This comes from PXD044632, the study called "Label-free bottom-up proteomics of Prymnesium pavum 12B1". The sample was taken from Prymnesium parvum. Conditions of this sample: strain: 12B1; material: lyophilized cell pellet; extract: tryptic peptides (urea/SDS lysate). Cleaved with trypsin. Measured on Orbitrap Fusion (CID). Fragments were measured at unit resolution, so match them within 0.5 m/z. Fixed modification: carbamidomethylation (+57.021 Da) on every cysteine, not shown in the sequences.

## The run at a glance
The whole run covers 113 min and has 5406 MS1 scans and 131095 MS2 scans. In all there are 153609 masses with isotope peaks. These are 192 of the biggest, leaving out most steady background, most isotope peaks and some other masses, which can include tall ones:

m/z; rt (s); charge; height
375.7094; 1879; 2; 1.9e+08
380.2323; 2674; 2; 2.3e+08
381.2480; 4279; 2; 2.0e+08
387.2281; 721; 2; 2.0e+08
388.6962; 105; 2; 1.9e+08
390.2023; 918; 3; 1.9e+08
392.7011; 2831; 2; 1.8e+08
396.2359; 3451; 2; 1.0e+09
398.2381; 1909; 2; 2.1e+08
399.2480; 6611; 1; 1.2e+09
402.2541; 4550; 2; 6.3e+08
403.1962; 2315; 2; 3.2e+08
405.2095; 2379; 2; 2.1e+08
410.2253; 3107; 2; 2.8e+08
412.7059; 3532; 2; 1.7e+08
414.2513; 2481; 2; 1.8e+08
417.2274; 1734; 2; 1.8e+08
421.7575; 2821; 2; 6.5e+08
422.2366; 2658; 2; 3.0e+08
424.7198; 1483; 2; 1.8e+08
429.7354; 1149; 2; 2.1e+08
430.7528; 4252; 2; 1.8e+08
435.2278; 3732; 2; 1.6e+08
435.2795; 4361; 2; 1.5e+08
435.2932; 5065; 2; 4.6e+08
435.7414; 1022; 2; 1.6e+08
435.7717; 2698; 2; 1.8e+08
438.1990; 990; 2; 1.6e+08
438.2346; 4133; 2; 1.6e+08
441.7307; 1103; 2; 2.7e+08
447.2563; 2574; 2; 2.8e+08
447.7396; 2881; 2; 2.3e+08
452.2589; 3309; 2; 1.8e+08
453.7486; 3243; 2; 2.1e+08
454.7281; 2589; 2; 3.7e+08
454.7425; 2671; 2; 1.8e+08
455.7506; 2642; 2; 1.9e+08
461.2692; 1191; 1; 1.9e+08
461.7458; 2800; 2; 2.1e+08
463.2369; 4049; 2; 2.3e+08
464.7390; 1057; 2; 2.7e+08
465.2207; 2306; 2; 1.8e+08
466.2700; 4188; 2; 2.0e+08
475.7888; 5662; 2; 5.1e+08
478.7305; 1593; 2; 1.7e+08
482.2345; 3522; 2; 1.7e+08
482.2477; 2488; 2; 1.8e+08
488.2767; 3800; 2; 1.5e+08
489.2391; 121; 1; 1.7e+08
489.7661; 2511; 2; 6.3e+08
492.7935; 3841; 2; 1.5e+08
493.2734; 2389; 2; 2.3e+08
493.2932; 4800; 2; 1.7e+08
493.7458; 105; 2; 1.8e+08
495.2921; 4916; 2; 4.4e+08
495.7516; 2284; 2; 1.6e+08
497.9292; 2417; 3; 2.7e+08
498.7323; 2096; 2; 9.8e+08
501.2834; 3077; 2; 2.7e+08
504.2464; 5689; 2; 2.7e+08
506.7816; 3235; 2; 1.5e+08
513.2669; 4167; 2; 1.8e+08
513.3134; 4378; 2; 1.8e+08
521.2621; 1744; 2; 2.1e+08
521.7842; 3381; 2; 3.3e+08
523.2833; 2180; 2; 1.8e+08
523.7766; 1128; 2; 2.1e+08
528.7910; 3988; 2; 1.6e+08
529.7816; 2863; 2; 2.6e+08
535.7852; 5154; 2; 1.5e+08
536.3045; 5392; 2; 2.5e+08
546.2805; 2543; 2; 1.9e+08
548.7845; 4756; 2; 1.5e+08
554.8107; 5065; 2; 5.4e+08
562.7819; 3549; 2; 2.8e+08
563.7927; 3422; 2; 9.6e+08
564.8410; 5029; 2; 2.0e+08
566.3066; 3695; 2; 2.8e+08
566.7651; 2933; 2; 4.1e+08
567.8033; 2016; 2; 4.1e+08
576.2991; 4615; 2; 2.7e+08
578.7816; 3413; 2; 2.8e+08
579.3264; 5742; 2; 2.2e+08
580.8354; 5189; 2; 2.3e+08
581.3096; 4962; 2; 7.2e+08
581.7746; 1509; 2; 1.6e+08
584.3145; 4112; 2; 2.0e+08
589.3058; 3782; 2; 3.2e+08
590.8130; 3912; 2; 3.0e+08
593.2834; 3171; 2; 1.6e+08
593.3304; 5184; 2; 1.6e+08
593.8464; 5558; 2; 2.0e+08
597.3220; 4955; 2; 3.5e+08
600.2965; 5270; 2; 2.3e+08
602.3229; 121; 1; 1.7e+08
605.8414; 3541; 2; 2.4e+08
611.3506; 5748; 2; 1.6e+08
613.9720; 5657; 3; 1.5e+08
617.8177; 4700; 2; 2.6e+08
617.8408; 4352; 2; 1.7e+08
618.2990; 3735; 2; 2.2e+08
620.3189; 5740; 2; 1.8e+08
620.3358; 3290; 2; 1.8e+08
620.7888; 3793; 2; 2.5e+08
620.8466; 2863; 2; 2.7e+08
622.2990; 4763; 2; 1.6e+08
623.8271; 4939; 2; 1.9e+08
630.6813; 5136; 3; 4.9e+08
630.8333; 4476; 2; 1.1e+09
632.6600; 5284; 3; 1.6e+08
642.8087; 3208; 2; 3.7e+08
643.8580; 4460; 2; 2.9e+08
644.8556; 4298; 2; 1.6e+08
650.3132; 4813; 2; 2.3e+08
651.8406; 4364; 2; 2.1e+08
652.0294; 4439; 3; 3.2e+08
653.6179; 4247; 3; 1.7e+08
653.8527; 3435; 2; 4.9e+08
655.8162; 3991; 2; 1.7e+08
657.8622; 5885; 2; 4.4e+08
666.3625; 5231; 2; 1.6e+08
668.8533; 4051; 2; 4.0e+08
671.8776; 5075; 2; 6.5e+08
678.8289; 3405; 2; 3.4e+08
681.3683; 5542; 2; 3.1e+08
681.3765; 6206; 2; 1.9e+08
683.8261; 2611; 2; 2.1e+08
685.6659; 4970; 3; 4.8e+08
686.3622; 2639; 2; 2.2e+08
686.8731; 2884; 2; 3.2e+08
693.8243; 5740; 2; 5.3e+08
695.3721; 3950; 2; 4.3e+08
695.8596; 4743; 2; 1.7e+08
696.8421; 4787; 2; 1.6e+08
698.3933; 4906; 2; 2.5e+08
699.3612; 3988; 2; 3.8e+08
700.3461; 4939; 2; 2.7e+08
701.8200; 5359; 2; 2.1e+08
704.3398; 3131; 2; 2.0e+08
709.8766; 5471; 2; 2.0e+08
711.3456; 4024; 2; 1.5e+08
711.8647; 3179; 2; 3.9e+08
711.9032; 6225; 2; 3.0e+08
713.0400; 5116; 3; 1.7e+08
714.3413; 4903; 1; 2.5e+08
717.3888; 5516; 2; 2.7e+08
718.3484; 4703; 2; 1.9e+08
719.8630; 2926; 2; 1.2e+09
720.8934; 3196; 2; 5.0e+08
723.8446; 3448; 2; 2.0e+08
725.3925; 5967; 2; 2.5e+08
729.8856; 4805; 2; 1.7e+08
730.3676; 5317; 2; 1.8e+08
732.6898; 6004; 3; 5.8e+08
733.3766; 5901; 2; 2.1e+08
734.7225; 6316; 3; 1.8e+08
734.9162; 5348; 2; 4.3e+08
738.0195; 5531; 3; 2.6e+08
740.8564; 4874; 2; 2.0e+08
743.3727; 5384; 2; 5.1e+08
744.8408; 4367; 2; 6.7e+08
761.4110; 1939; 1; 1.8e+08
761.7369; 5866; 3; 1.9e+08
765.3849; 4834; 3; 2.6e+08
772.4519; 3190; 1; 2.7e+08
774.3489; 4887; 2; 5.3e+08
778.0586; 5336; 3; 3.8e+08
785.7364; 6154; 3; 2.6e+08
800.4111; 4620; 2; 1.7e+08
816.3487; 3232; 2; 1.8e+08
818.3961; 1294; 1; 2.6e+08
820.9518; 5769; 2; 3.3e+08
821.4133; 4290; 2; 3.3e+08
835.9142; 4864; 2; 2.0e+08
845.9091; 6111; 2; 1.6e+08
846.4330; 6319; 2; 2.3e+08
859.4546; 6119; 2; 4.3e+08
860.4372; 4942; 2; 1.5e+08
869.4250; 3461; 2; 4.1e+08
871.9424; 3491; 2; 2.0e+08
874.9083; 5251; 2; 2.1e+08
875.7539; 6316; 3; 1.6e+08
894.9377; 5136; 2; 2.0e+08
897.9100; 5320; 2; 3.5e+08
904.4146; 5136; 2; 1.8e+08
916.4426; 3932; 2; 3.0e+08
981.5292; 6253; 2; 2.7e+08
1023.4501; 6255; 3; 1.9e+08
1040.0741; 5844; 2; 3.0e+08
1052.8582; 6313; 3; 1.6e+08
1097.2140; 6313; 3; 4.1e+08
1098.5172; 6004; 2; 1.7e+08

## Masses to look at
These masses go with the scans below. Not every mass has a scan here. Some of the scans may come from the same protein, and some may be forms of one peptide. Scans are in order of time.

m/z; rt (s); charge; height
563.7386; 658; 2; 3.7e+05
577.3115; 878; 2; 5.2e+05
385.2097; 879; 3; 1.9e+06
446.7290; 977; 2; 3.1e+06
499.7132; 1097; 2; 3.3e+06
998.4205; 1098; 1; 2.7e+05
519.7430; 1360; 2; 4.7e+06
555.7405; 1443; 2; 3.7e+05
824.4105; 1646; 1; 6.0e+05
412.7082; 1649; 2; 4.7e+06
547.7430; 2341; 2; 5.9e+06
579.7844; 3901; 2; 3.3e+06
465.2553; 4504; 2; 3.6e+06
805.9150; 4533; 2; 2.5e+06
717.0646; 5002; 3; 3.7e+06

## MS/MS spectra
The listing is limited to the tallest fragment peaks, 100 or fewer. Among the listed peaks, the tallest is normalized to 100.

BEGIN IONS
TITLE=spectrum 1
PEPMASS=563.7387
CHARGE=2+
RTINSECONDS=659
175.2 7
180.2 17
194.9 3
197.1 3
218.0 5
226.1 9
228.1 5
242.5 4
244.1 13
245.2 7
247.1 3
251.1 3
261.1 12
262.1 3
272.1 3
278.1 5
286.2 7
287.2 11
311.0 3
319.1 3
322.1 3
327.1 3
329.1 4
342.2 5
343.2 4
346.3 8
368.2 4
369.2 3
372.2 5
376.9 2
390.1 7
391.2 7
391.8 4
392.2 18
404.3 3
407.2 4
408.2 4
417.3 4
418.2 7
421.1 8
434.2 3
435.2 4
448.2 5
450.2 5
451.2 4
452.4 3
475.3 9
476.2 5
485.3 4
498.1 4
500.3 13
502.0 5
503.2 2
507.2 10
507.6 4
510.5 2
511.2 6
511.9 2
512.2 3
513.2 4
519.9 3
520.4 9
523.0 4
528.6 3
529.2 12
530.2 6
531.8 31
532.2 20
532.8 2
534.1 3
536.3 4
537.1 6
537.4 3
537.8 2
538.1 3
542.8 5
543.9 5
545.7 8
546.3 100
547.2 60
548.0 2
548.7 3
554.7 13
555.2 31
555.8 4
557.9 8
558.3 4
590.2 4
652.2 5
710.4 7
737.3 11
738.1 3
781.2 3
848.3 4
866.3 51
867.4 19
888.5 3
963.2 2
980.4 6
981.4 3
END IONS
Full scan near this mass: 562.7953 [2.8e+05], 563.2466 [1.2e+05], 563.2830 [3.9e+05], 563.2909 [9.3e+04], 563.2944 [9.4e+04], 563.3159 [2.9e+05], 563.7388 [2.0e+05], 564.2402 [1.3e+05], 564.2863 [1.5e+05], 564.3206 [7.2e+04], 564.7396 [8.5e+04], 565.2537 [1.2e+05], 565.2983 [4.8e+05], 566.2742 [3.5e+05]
Peak identities:
866.3 → y7
867.4 → y7+i
554.7 → p-H2O^2
244.1 → b2-NH3
261.1 → b2
737.3 → y6
507.2 → y8^2
475.3 → y4
346.3 → y3
390.1 → b3
980.4 → b8
372.2 → b3-H2O
652.2 → b5
329.1 → y3-NH3
590.2 → y5
781.2 → b6
981.4 → b8+i
738.1 → y6+i
Leading candidate: LM[+15.9949]EM[+15.9949]DEQAK
Confidence: 0.99
Protein: Obg-like ATPase 1 (AB1Y20_012637, A0AB34IKV2)

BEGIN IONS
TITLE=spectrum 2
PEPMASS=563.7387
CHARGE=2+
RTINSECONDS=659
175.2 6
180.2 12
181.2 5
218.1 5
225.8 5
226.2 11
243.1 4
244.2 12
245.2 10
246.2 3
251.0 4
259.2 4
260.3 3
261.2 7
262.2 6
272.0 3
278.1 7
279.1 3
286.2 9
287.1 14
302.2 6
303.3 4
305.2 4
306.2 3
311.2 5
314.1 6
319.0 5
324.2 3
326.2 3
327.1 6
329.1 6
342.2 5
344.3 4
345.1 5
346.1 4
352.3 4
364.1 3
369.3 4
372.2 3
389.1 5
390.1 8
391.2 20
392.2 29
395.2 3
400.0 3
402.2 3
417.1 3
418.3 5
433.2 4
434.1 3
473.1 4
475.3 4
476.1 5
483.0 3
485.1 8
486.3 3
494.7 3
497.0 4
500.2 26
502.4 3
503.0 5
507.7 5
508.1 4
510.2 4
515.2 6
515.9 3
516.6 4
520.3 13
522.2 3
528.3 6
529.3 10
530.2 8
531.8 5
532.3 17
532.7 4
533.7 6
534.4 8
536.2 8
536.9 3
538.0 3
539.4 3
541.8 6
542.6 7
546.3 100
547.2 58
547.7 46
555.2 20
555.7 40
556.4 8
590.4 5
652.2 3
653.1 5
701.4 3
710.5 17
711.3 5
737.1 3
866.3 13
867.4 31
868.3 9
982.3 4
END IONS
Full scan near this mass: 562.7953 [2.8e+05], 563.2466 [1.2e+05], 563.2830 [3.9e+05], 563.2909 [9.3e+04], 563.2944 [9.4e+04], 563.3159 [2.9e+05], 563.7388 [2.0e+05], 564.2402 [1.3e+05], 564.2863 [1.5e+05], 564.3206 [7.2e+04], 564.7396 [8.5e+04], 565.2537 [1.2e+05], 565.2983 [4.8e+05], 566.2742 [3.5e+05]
The same precursor as scan 1 and at about the same time. Recurring here: scan 1's b2, b3, b5, y4 and y7.
Peak identities:
866.3 → y7
390.1 → b3
261.2 → b2
218.1 → y2
475.3 → y4
243.1 → b2-H2O
372.2 → b3-H2O
652.2 → b5
Leading candidate: LM[+15.9949]EM[+15.9949]DEQAK
Confidence: 0.90
Protein: Obg-like ATPase 1 (AB1Y20_012637, A0AB34IKV2)

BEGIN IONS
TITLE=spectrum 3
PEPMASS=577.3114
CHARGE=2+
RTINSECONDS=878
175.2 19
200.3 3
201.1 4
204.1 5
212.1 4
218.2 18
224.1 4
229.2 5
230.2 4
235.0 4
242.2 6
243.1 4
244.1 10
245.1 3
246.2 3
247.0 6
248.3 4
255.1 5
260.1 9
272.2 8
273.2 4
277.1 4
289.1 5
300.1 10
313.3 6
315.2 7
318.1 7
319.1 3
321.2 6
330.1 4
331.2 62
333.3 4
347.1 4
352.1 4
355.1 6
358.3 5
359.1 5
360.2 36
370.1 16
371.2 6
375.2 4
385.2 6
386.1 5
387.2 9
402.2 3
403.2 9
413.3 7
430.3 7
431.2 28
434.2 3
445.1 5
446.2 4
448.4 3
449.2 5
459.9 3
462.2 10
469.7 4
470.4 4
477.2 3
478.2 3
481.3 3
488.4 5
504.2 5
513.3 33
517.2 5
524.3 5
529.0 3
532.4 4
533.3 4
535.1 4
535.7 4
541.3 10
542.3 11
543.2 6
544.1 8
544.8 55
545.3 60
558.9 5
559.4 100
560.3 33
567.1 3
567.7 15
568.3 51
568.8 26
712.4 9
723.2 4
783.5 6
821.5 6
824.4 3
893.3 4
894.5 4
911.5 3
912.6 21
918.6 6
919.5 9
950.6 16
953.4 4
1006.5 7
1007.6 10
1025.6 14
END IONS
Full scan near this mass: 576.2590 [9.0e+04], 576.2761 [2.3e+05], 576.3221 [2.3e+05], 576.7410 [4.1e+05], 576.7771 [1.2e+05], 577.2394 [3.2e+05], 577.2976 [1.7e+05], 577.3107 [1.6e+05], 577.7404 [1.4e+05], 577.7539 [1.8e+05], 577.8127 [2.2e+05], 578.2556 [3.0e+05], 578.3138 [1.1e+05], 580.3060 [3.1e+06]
Peak identities:
568.3 → p-H2O^2
513.3 → y9^2
912.6 → y8
950.6 → b8
1025.6 → y9
462.2 → y4
1007.6 → b9
712.4 → y6
315.2 → y3-H2O
783.5 → y7
821.5 → b7
242.2 → b2
204.1 → y2
894.5 → y8-H2O
224.1 → b2-H2O
333.3 → y3
Leading candidate: KIEAHLEEGK
Confidence: 0.99
Protein: Obg-like ATPase 1 (AB1Y20_012637, A0AB34IKV2)

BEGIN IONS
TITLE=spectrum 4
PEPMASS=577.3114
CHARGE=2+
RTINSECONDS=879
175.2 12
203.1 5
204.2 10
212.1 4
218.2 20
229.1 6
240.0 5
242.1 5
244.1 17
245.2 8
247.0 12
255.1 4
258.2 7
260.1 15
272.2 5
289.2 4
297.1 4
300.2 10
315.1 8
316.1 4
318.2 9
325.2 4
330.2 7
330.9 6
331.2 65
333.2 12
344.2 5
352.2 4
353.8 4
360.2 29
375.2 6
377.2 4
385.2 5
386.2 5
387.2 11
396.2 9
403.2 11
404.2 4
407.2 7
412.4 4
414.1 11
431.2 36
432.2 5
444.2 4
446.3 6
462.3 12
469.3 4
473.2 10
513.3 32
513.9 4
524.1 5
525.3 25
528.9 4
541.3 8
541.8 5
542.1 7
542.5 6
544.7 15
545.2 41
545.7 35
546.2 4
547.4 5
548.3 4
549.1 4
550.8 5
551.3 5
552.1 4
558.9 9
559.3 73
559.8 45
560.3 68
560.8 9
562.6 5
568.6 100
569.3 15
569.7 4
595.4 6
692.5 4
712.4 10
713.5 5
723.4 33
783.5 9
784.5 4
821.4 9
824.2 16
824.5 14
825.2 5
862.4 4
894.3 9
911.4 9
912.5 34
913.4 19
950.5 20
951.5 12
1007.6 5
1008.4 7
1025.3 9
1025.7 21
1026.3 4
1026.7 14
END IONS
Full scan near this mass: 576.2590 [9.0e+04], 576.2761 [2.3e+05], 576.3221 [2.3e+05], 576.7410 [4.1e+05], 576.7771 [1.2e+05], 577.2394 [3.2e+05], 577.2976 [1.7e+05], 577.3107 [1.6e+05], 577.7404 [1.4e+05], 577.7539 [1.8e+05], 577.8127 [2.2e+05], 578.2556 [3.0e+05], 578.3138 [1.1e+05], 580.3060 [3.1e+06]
Same precursor as scan 3 and at about the same time. Shared peaks include that scan's y2, y3, y4, y6, y7, y8, y9 and y9^2.
Peak identities:
568.6 → p-H2O^2
912.5 → y8
513.3 → y9^2
1025.7 → y9
950.5 → b8
913.4 → y8+i
951.5 → b8+i
462.3 → y4
333.2 → y3
712.4 → y6
204.2 → y2
821.4 → b7
783.5 → y7
242.1 → b2
713.5 → y6+i
444.2 → y4-H2O
784.5 → y7+i
692.5 → b6
Leading candidate: KIEAHLEEGK
Confidence: 0.99
Protein: Obg-like ATPase 1 (AB1Y20_012637, A0AB34IKV2)

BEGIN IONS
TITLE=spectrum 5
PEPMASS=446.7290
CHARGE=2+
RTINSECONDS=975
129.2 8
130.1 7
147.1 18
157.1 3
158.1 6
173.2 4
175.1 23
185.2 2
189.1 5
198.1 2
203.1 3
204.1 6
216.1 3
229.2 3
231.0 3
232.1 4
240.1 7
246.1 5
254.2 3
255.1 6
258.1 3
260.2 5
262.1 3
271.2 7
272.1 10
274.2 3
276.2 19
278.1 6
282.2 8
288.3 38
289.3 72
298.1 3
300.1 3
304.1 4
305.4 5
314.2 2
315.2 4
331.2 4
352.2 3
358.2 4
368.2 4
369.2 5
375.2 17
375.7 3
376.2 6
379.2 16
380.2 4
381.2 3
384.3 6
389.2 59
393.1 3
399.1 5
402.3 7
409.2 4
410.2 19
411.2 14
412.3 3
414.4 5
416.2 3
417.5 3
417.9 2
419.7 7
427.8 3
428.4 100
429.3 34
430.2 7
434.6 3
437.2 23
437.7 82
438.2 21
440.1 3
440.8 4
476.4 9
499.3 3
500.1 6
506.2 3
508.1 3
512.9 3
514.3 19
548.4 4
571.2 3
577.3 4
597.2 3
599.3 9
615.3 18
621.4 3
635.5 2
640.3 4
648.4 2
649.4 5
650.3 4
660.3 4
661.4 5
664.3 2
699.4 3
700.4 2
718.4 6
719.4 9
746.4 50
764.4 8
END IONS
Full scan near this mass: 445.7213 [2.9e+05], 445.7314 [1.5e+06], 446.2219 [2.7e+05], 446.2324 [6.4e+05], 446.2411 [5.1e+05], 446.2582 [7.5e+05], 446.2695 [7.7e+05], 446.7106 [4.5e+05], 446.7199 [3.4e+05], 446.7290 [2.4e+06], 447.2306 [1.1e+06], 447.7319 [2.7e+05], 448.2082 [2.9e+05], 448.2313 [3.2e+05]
Peak identities:
437.7 → p-H2O^2
389.2 → y6^2
746.4 → b6
514.3 → b4
147.1 → y1
615.3 → b5
379.2 → y3
272.1 → b2
129.2 → y1-H2O
255.1 → b2-NH3
278.1 → y2
260.2 → y2-H2O
380.2 → y3+i
368.2 → b3-NH3
254.2 → b2-H2O
621.4 → y5
Leading candidate: DRLETMK
Confidence: 0.65
Next best: DRIETMK [0.35]
Protein: Obg-like ATPase 1 (AB1Y20_012637, A0AB34IKV2)

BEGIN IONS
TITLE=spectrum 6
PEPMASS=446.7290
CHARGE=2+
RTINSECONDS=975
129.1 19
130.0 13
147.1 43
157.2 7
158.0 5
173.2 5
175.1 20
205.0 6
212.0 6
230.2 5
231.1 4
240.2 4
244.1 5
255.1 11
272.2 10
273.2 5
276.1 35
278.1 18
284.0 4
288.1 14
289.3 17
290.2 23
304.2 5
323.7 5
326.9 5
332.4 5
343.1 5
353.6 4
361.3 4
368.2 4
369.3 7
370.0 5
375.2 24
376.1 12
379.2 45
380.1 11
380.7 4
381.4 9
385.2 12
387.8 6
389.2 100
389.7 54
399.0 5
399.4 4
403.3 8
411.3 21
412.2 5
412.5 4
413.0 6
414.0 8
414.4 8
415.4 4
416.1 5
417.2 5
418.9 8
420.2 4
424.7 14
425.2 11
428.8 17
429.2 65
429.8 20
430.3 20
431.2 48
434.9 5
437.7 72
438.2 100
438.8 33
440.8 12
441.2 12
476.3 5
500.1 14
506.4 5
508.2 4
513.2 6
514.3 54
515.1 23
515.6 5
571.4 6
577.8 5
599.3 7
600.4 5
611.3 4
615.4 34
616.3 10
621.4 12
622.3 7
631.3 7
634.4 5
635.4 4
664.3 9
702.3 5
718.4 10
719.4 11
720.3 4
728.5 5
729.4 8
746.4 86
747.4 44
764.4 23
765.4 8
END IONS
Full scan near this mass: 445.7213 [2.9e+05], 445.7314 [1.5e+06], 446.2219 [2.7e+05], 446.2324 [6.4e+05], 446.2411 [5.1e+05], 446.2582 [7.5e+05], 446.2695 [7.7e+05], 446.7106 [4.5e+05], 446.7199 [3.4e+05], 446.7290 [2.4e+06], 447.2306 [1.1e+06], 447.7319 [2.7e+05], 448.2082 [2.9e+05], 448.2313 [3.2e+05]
Peak identities:
389.2 → y6^2
746.4 → b6
437.7 → p-H2O^2
514.3 → b4
379.2 → y3
747.4 → b6+i
147.1 → y1
615.4 → b5
515.1 → b4+i
129.1 → y1-H2O
278.1 → y2
621.4 → y5
385.2 → b3
380.1 → y3+i
255.1 → b2-NH3
718.4 → a6
272.2 → b2
616.3 → b5+i
729.4 → b6-NH3
244.1 → a2
361.3 → y3-H2O
368.2 → b3-NH3
508.2 → y4
Leading candidate: DRLETMK
Confidence: 0.65
Next best: DRIETMK [0.35]
Protein: Obg-like ATPase 1 (AB1Y20_012637, A0AB34IKV2)

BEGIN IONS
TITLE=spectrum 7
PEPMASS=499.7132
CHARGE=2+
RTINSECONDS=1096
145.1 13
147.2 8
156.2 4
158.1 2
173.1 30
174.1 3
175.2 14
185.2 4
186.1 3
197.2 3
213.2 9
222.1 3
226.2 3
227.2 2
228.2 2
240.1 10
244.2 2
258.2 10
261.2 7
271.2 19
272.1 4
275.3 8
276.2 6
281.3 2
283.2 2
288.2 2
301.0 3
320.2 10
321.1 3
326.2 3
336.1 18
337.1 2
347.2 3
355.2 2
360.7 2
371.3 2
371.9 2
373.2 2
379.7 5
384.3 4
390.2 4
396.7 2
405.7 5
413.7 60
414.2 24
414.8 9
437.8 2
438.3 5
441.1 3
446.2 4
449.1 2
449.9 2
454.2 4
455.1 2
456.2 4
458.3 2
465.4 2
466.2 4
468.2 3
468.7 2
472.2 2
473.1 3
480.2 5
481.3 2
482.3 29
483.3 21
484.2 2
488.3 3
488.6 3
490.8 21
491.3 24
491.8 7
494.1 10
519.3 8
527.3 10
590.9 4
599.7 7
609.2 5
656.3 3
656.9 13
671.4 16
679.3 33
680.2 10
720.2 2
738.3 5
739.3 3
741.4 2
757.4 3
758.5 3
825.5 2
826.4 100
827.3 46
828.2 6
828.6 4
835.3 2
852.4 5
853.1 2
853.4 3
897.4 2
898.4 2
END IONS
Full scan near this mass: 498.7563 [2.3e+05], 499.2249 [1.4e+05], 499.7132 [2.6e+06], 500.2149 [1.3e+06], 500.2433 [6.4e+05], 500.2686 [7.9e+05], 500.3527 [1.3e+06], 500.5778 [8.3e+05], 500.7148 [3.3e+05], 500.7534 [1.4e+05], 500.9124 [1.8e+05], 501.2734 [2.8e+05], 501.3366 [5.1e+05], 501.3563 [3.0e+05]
Peak identities:
826.4 → y6
413.7 → y6^2
827.3 → y6+i
679.3 → y5
173.1 → b2
490.8 → p-H2O^2
145.1 → a2
680.2 → y5+i
320.2 → b3
147.2 → y1
519.3 → y4
261.2 → y2
738.3 → b6
480.2 → b4
609.2 → b5
852.4 → b7
390.2 → y3
739.3 → b6+i
244.2 → y2-NH3
897.4 → y7
835.3 → b7-NH3
481.3 → b4+i
Leading candidate: TAFCEENK
Confidence: 0.99
Protein: Obg-like ATPase 1 (AB1Y20_012637, A0AB34IKV2)

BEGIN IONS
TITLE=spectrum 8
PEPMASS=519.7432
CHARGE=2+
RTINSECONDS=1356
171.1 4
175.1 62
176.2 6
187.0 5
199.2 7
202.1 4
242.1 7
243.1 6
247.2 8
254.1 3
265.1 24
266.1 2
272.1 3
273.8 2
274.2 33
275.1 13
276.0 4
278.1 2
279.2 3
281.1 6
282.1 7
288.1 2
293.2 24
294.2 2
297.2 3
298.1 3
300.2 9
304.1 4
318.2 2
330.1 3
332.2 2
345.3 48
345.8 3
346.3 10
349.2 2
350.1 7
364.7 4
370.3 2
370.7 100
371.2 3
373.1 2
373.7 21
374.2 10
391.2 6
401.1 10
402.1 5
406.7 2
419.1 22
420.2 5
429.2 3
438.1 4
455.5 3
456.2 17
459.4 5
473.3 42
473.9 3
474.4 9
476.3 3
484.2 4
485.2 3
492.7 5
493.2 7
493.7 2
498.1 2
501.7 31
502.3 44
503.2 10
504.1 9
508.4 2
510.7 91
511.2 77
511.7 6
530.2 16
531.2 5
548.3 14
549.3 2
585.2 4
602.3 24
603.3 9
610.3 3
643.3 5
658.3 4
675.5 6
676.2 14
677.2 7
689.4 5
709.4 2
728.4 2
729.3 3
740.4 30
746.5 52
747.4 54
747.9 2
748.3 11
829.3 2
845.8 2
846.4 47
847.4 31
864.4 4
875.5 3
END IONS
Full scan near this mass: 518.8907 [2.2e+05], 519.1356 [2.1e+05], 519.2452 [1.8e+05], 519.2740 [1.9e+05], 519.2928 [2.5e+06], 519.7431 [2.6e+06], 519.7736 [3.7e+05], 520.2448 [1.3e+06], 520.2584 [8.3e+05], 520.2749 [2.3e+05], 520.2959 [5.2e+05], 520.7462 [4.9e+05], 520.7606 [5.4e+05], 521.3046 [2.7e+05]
Peak identities:
510.7 → p-H2O^2
175.1 → y1
746.5 → y7
345.3 → y3
473.3 → y4
274.2 → y2
265.1 → a2
293.2 → b2
602.3 → y5
419.1 → b4-H2O
373.7 → y7^2
456.2 → y4-NH3
548.3 → b5-H2O
676.2 → b6-H2O
603.3 → y5+i
350.1 → b3
689.4 → y6
420.2 → b4-H2O+i
864.4 → b8
729.3 → y7-NH3
728.4 → y7-H2O
549.3 → b5-H2O+i
332.2 → b3-H2O
Leading candidate: EYGSEQAVR
Confidence: 0.99
Protein: Obg-like ATPase 1 (AB1Y20_012637, A0AB34IKV2)

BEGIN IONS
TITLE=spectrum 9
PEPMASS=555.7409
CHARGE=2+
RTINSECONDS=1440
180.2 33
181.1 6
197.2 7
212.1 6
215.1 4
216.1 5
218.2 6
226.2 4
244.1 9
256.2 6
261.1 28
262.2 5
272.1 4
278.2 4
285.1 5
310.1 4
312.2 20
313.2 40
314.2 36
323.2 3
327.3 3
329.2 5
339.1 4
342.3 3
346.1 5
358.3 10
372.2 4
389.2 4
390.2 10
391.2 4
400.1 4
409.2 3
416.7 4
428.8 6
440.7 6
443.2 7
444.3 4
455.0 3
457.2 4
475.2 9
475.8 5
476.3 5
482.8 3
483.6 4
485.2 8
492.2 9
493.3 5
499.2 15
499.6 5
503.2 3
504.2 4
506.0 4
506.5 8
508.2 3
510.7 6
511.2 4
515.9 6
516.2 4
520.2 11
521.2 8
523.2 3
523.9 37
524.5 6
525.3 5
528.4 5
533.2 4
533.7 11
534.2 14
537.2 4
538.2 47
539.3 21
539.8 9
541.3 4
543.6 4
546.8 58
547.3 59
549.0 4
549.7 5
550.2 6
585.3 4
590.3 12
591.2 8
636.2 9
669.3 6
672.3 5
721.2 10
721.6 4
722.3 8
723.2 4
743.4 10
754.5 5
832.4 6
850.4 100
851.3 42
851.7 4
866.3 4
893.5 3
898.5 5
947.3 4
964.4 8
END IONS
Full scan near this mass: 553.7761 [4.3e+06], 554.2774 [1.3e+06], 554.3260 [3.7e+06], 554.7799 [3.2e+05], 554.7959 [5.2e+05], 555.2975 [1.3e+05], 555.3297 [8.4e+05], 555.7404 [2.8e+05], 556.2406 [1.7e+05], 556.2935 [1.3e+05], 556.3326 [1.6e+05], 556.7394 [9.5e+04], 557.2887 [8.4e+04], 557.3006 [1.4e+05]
Against scan 1, the neutral mass is about 16.00 Da lighter. The peaks in common include that scan's b2, b3, y3, y4 and y5. Moved by the same mass, divided by the ion's charge: scan 1's b5 to 636.2, b8 to 964.4, y6 to 721.2, y7 to 850.4, y8^2 to 499.2.
Peak identities:
850.4 → y7
546.8 → p-H2O^2
851.3 → y7+i
261.1 → b2
499.2 → y8^2
590.3 → y5
721.2 → y6
390.2 → b3
244.1 → b2-NH3
636.2 → b5
475.2 → y4
964.4 → b8
218.2 → y2
832.4 → y7-H2O
346.1 → y3
457.2 → y4-H2O
947.3 → b8-NH3
372.2 → b3-H2O
503.2 → b4-H2O
Leading candidate: LM[+15.9949]EMDEQAK
Confidence: 0.99
Protein: Obg-like ATPase 1 (AB1Y20_012637, A0AB34IKV2)

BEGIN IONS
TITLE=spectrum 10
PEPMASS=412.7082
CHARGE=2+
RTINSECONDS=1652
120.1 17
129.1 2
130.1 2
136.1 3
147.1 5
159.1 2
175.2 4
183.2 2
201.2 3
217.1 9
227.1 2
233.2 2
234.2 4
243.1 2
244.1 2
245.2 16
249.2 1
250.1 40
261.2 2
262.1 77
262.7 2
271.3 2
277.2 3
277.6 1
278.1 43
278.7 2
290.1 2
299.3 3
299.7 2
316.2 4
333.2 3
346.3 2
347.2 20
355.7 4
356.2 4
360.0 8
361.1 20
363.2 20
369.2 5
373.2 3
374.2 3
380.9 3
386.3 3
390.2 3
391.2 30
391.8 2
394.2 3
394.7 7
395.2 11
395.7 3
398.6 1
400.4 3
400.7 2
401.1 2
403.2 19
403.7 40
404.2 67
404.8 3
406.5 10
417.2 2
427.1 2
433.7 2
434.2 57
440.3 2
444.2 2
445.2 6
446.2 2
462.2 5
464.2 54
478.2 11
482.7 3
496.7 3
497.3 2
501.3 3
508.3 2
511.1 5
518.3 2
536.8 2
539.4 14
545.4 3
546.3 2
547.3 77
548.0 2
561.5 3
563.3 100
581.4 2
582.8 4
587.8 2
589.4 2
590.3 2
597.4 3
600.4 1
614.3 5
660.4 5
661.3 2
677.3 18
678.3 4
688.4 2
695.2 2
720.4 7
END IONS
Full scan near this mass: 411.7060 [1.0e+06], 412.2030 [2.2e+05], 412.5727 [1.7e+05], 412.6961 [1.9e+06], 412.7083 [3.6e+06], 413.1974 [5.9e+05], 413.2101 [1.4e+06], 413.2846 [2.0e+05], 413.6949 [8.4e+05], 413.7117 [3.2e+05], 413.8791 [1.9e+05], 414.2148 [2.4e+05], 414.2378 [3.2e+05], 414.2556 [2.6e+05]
Peak identities:
563.3 → y5
262.1 → y2 or b2
464.2 → y4
403.7 → p-H2O^2
361.1 → b3
363.2 → y3
677.3 → y6
245.2 → b2-NH3 or y2-NH3
445.2 → b4-NH3
147.1 → y1
462.2 → b4
234.2 → a2
333.2 → a3
129.1 → y1-H2O
Leading candidate: FNVTTDK
Confidence: 0.99
Protein: Obg-like ATPase 1 (AB1Y20_012637, A0AB34IKV2)

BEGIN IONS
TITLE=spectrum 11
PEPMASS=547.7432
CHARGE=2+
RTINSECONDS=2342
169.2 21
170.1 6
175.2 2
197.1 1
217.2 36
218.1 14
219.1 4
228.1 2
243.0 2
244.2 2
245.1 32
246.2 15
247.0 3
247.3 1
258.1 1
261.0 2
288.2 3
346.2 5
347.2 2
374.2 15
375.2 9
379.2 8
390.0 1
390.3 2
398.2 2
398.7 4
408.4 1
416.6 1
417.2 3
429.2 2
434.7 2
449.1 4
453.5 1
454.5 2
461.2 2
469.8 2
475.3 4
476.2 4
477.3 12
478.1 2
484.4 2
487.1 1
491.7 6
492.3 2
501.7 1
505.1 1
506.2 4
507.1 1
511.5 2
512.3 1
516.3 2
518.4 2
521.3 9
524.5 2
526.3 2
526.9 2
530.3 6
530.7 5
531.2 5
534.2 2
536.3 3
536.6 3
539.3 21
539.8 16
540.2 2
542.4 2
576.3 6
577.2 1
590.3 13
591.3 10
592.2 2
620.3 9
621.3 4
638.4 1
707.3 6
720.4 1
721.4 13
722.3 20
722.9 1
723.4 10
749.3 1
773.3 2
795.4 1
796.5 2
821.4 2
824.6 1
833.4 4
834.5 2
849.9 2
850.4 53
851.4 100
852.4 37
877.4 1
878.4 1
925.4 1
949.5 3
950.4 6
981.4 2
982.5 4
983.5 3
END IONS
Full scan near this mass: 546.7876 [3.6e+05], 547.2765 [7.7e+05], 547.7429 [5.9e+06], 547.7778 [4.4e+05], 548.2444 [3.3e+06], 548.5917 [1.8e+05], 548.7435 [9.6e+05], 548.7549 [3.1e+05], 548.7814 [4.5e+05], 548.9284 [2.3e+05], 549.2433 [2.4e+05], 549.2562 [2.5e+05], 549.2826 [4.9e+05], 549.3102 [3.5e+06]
Compared with scan 9, the neutral mass is about 16.00 Da lighter. The peaks in common include that scan's y4, y5, y6 and y7. Moved by the same mass: that scan's b2 to 245.1, b3 to 374.2, b5 to 620.3.
Peak identities:
850.4 → y7
217.2 → a2
245.1 → b2
374.2 → b3
721.4 → y6
590.3 → y5
477.3 → a4
620.3 → b5
475.3 → y4
833.4 → y7-NH3
621.3 → b5+i
834.5 → y7-NH3+i
Leading candidate: LMEMDEQAK
Confidence: 0.99
Protein: Obg-like ATPase 1 (AB1Y20_012637, A0AB34IKV2)

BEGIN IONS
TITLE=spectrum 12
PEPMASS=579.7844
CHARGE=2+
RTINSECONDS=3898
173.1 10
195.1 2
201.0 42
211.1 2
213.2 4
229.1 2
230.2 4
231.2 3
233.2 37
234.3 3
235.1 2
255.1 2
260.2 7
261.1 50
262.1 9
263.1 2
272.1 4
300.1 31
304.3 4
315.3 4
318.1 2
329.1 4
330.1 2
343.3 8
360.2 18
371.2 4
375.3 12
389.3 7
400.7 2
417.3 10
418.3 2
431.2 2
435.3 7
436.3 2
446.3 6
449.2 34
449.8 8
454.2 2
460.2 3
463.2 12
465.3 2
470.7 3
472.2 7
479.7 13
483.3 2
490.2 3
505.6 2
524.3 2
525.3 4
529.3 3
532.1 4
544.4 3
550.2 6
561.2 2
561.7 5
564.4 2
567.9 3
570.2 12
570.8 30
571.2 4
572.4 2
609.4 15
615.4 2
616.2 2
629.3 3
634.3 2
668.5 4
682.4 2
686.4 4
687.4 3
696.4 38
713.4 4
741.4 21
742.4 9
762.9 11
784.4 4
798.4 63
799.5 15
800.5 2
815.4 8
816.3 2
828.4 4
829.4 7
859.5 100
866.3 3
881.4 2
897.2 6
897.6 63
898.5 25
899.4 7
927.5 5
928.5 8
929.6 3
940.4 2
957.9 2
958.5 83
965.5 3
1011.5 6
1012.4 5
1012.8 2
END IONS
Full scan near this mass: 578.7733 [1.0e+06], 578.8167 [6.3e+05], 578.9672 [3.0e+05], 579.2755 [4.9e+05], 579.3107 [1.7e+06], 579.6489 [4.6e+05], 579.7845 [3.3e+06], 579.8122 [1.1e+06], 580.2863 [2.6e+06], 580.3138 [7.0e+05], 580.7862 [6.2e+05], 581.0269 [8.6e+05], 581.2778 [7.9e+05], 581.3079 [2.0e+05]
Peak identities:
859.5 → y7
958.5 → y8
201.0 → b2
696.4 → y6
300.1 → b3
570.8 → p-H2O^2
609.4 → y5
479.7 → y8^2
375.3 → y3
463.2 → b4
173.1 → a2
899.4 → b8
260.2 → y2
435.3 → a4
446.3 → y4
272.1 → a3
784.4 → b7
713.4 → b6
881.4 → b8-H2O
Leading candidate: AEVYSYADLK
Confidence: 0.99
Protein: Obg-like ATPase 1 (AB1Y20_012637, A0AB34IKV2)

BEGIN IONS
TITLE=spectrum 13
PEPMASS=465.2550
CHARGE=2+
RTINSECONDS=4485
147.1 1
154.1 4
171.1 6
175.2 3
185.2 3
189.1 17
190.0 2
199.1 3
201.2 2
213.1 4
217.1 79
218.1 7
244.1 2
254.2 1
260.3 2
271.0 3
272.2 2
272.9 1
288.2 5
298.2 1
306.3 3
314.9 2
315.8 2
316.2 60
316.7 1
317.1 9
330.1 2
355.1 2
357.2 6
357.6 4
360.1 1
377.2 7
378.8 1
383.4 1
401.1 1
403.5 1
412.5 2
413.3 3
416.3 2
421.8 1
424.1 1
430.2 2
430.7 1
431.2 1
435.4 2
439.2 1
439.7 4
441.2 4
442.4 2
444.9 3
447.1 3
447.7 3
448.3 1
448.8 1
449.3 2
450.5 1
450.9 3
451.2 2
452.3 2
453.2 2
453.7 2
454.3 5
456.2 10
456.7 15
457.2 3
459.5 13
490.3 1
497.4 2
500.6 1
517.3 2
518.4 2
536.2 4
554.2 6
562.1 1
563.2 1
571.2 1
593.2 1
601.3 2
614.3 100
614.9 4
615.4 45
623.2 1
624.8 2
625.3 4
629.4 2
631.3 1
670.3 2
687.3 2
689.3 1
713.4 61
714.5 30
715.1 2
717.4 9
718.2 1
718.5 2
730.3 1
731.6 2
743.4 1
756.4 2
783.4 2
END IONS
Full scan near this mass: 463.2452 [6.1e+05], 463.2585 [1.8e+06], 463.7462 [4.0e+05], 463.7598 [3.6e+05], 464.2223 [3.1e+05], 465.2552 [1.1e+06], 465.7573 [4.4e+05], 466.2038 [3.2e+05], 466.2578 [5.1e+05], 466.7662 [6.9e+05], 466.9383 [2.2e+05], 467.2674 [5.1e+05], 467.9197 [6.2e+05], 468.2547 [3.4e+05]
Peak identities:
614.3 → y5
217.1 → b2
713.4 → y6
316.2 → b3
714.5 → y6+i
189.1 → a2
456.2 → p-H2O^2
288.2 → a3
413.3 → b4
199.1 → b2-H2O
783.4 → b7
Leading candidate: SEVPAWLK
Confidence: 0.80
Protein: Obg-like ATPase 1 (AB1Y20_012637, A0AB34IKV2), if the peptide is right

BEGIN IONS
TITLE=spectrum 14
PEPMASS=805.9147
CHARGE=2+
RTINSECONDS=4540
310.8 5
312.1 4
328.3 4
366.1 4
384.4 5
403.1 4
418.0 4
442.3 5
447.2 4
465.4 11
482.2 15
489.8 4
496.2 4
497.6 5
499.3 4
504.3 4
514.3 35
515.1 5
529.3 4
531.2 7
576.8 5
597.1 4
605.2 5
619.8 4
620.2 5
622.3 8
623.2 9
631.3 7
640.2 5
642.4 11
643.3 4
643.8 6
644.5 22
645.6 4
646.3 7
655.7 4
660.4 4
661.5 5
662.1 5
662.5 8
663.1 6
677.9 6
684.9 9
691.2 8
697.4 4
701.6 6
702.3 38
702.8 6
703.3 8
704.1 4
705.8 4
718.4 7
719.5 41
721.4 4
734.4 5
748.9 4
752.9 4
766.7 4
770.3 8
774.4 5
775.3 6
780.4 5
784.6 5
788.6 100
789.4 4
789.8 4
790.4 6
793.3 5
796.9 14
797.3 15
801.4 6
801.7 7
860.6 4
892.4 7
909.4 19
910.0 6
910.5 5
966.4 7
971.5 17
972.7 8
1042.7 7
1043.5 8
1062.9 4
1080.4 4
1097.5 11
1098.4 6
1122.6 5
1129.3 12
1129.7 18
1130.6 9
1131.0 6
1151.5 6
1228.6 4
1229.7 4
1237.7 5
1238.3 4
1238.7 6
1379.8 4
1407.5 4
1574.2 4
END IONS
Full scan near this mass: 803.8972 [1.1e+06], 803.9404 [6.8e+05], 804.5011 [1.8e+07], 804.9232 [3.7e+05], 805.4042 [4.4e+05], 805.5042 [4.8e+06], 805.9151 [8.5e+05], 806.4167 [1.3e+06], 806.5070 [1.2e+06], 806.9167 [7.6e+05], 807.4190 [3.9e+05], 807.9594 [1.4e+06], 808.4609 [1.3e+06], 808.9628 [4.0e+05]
Peak identities:
702.3 → y7
514.3 → y5
909.4 → b10
1129.7 → y12
971.5 → y10
482.2 → b5
796.9 → p-H2O^2
1097.5 → b12
623.2 → b7-NH3
1130.6 → y12+i
622.3 → b7-H2O
892.4 → b10-NH3
966.4 → b11
801.4 → y8
1098.4 → b12+i
640.2 → b7
697.4 → b8
496.2 → y5-H2O
366.1 → b4-NH3
1228.6 → y13
Leading candidate: PGNNVSAGLVGMPNVGK
Confidence: 0.99
Protein: Obg-like ATPase 1 (AB1Y20_012637, A0AB34IKV2)

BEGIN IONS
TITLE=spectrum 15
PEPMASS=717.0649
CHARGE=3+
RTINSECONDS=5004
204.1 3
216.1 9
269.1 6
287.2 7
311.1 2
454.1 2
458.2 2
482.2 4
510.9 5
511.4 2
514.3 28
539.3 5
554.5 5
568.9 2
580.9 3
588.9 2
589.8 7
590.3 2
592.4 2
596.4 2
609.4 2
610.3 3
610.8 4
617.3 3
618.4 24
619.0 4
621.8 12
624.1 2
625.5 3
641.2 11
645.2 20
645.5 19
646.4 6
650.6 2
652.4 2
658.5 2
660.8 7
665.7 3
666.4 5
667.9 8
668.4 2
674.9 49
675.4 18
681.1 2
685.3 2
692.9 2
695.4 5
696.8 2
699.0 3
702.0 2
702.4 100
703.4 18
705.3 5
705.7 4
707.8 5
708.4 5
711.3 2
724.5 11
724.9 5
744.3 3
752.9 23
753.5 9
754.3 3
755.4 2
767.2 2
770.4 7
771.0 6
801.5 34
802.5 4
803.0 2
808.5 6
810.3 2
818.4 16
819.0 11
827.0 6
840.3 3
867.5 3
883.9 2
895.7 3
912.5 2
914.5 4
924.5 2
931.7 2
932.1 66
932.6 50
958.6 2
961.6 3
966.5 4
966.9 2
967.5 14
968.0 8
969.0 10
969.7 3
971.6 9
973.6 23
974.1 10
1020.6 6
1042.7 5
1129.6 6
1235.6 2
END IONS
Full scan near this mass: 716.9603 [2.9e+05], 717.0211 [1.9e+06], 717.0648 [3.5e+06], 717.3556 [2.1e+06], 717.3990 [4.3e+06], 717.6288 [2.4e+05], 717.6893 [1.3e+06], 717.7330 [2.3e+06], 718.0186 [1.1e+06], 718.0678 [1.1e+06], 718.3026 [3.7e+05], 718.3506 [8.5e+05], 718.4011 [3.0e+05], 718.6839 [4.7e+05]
Compared with scan 14, the neutral mass is about 538.36 Da heavier. Shared peaks include scan 14's y5, y7, y8, y10 and y12. Moved by the same mass: scan 14's b5 to 1020.6 (b10 here), b8 to 1235.6 (b13 here).
Peak identities:
702.4 → y7
674.9 → b14^2
801.5 → y8
514.3 → y5
618.4 → b13^2 or b6-H2O
973.6 → b20^2
752.9 → b16^2
645.5 → y6
703.4 → y7+i
818.4 → b17^2
724.5 → b15^2
969.0 → y20^2
971.6 → y10
646.4 → y6+i
1129.6 → y12
1020.6 → b10
510.9 → b10^2
539.3 → b5
1042.7 → y11
554.5 → b11^2
802.5 → y8+i
914.5 → y9
204.1 → y2
1235.6 → b13
685.3 → y7-NH3
Leading candidate: IVLGRPGNNVSAGLVGMPNVGK
Confidence: 0.99
Protein: Obg-like ATPase 1 (AB1Y20_012637, A0AB34IKV2)

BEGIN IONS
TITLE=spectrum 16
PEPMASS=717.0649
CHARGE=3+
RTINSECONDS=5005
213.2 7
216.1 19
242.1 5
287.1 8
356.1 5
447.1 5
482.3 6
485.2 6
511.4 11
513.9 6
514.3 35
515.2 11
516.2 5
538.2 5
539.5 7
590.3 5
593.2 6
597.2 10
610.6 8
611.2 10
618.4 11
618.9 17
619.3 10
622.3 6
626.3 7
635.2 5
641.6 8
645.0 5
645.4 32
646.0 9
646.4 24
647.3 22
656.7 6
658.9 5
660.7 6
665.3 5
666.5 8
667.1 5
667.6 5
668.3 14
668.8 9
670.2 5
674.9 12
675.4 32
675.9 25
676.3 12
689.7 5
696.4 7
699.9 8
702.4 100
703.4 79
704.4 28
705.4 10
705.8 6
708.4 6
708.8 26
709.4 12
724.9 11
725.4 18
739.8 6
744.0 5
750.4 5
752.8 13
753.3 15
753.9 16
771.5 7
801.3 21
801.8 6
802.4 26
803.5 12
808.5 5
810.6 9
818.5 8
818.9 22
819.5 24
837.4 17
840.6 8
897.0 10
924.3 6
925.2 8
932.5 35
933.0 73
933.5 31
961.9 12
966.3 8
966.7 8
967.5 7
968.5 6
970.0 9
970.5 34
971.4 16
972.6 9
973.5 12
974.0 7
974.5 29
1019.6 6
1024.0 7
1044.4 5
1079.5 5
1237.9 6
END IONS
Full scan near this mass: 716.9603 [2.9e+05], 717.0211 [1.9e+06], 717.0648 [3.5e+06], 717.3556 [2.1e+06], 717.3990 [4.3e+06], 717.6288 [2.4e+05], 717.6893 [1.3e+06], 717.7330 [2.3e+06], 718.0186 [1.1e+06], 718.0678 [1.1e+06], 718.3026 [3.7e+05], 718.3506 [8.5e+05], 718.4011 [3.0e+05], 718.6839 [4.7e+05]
Same precursor as scan 15 and at about the same time. The peaks in common include scan 15's b14^2, b15^2, b16^2, b20^2, y5, y6, y7 and y8.
Peak identities:
702.4 → y7
514.3 → y5
645.4 → y6
818.9 → b17^2
801.3 → y8
753.3 → b16^2
674.9 → b14^2
973.5 → b20^2
724.9 → b15^2
618.4 → b13^2 or b6-H2O
515.2 → y5+i
213.2 → b2
539.5 → b5
Leading candidate: IVLGRPGNNVSAGLVGMPNVGK
Confidence: 0.90
Protein: Obg-like ATPase 1 (AB1Y20_012637, A0AB34IKV2)

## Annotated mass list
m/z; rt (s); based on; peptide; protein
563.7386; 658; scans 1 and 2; LM[+15.9949]EM[+15.9949]DEQAK; Obg-like ATPase 1 (A0AB34IKV2)
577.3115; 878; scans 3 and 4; KIEAHLEEGK; Obg-like ATPase 1 (A0AB34IKV2)
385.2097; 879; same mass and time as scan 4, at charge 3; KIEAHLEEGK; Obg-like ATPase 1 (A0AB34IKV2)
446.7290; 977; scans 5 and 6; DRLETMK (I or L uncertain); Obg-like ATPase 1 (A0AB34IKV2)
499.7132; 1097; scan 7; TAFCEENK; Obg-like ATPase 1 (A0AB34IKV2)
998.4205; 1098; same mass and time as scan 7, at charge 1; TAFCEENK; Obg-like ATPase 1 (A0AB34IKV2)
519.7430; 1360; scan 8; EYGSEQAVR; Obg-like ATPase 1 (A0AB34IKV2)
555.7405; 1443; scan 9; LM[+15.9949]EMDEQAK; Obg-like ATPase 1 (A0AB34IKV2)
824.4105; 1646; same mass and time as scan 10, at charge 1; FNVTTDK; Obg-like ATPase 1 (A0AB34IKV2)
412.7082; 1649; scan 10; FNVTTDK; Obg-like ATPase 1 (A0AB34IKV2)
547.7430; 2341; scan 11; LMEMDEQAK; Obg-like ATPase 1 (A0AB34IKV2)
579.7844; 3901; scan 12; AEVYSYADLK; Obg-like ATPase 1 (A0AB34IKV2)
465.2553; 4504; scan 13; SEVPAWLK (uncertain); Obg-like ATPase 1 (A0AB34IKV2), if the peptide is right
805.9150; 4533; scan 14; PGNNVSAGLVGMPNVGK; Obg-like ATPase 1 (A0AB34IKV2)
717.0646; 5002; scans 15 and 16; IVLGRPGNNVSAGLVGMPNVGK; Obg-like ATPase 1 (A0AB34IKV2)

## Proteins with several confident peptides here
- Scans 1, 2, 3, 4, 5, 6, 7, 8, 9, 10, 11, 12, 14, 15 and 16: 9 peptides of Obg-like ATPase 1 (AB1Y20_012637, A0AB34IKV2). These scans cover residues 13-34, 185-201, 273-289, 347-365 and 389-395 of its 397 residues. Scan 13 may belong here too.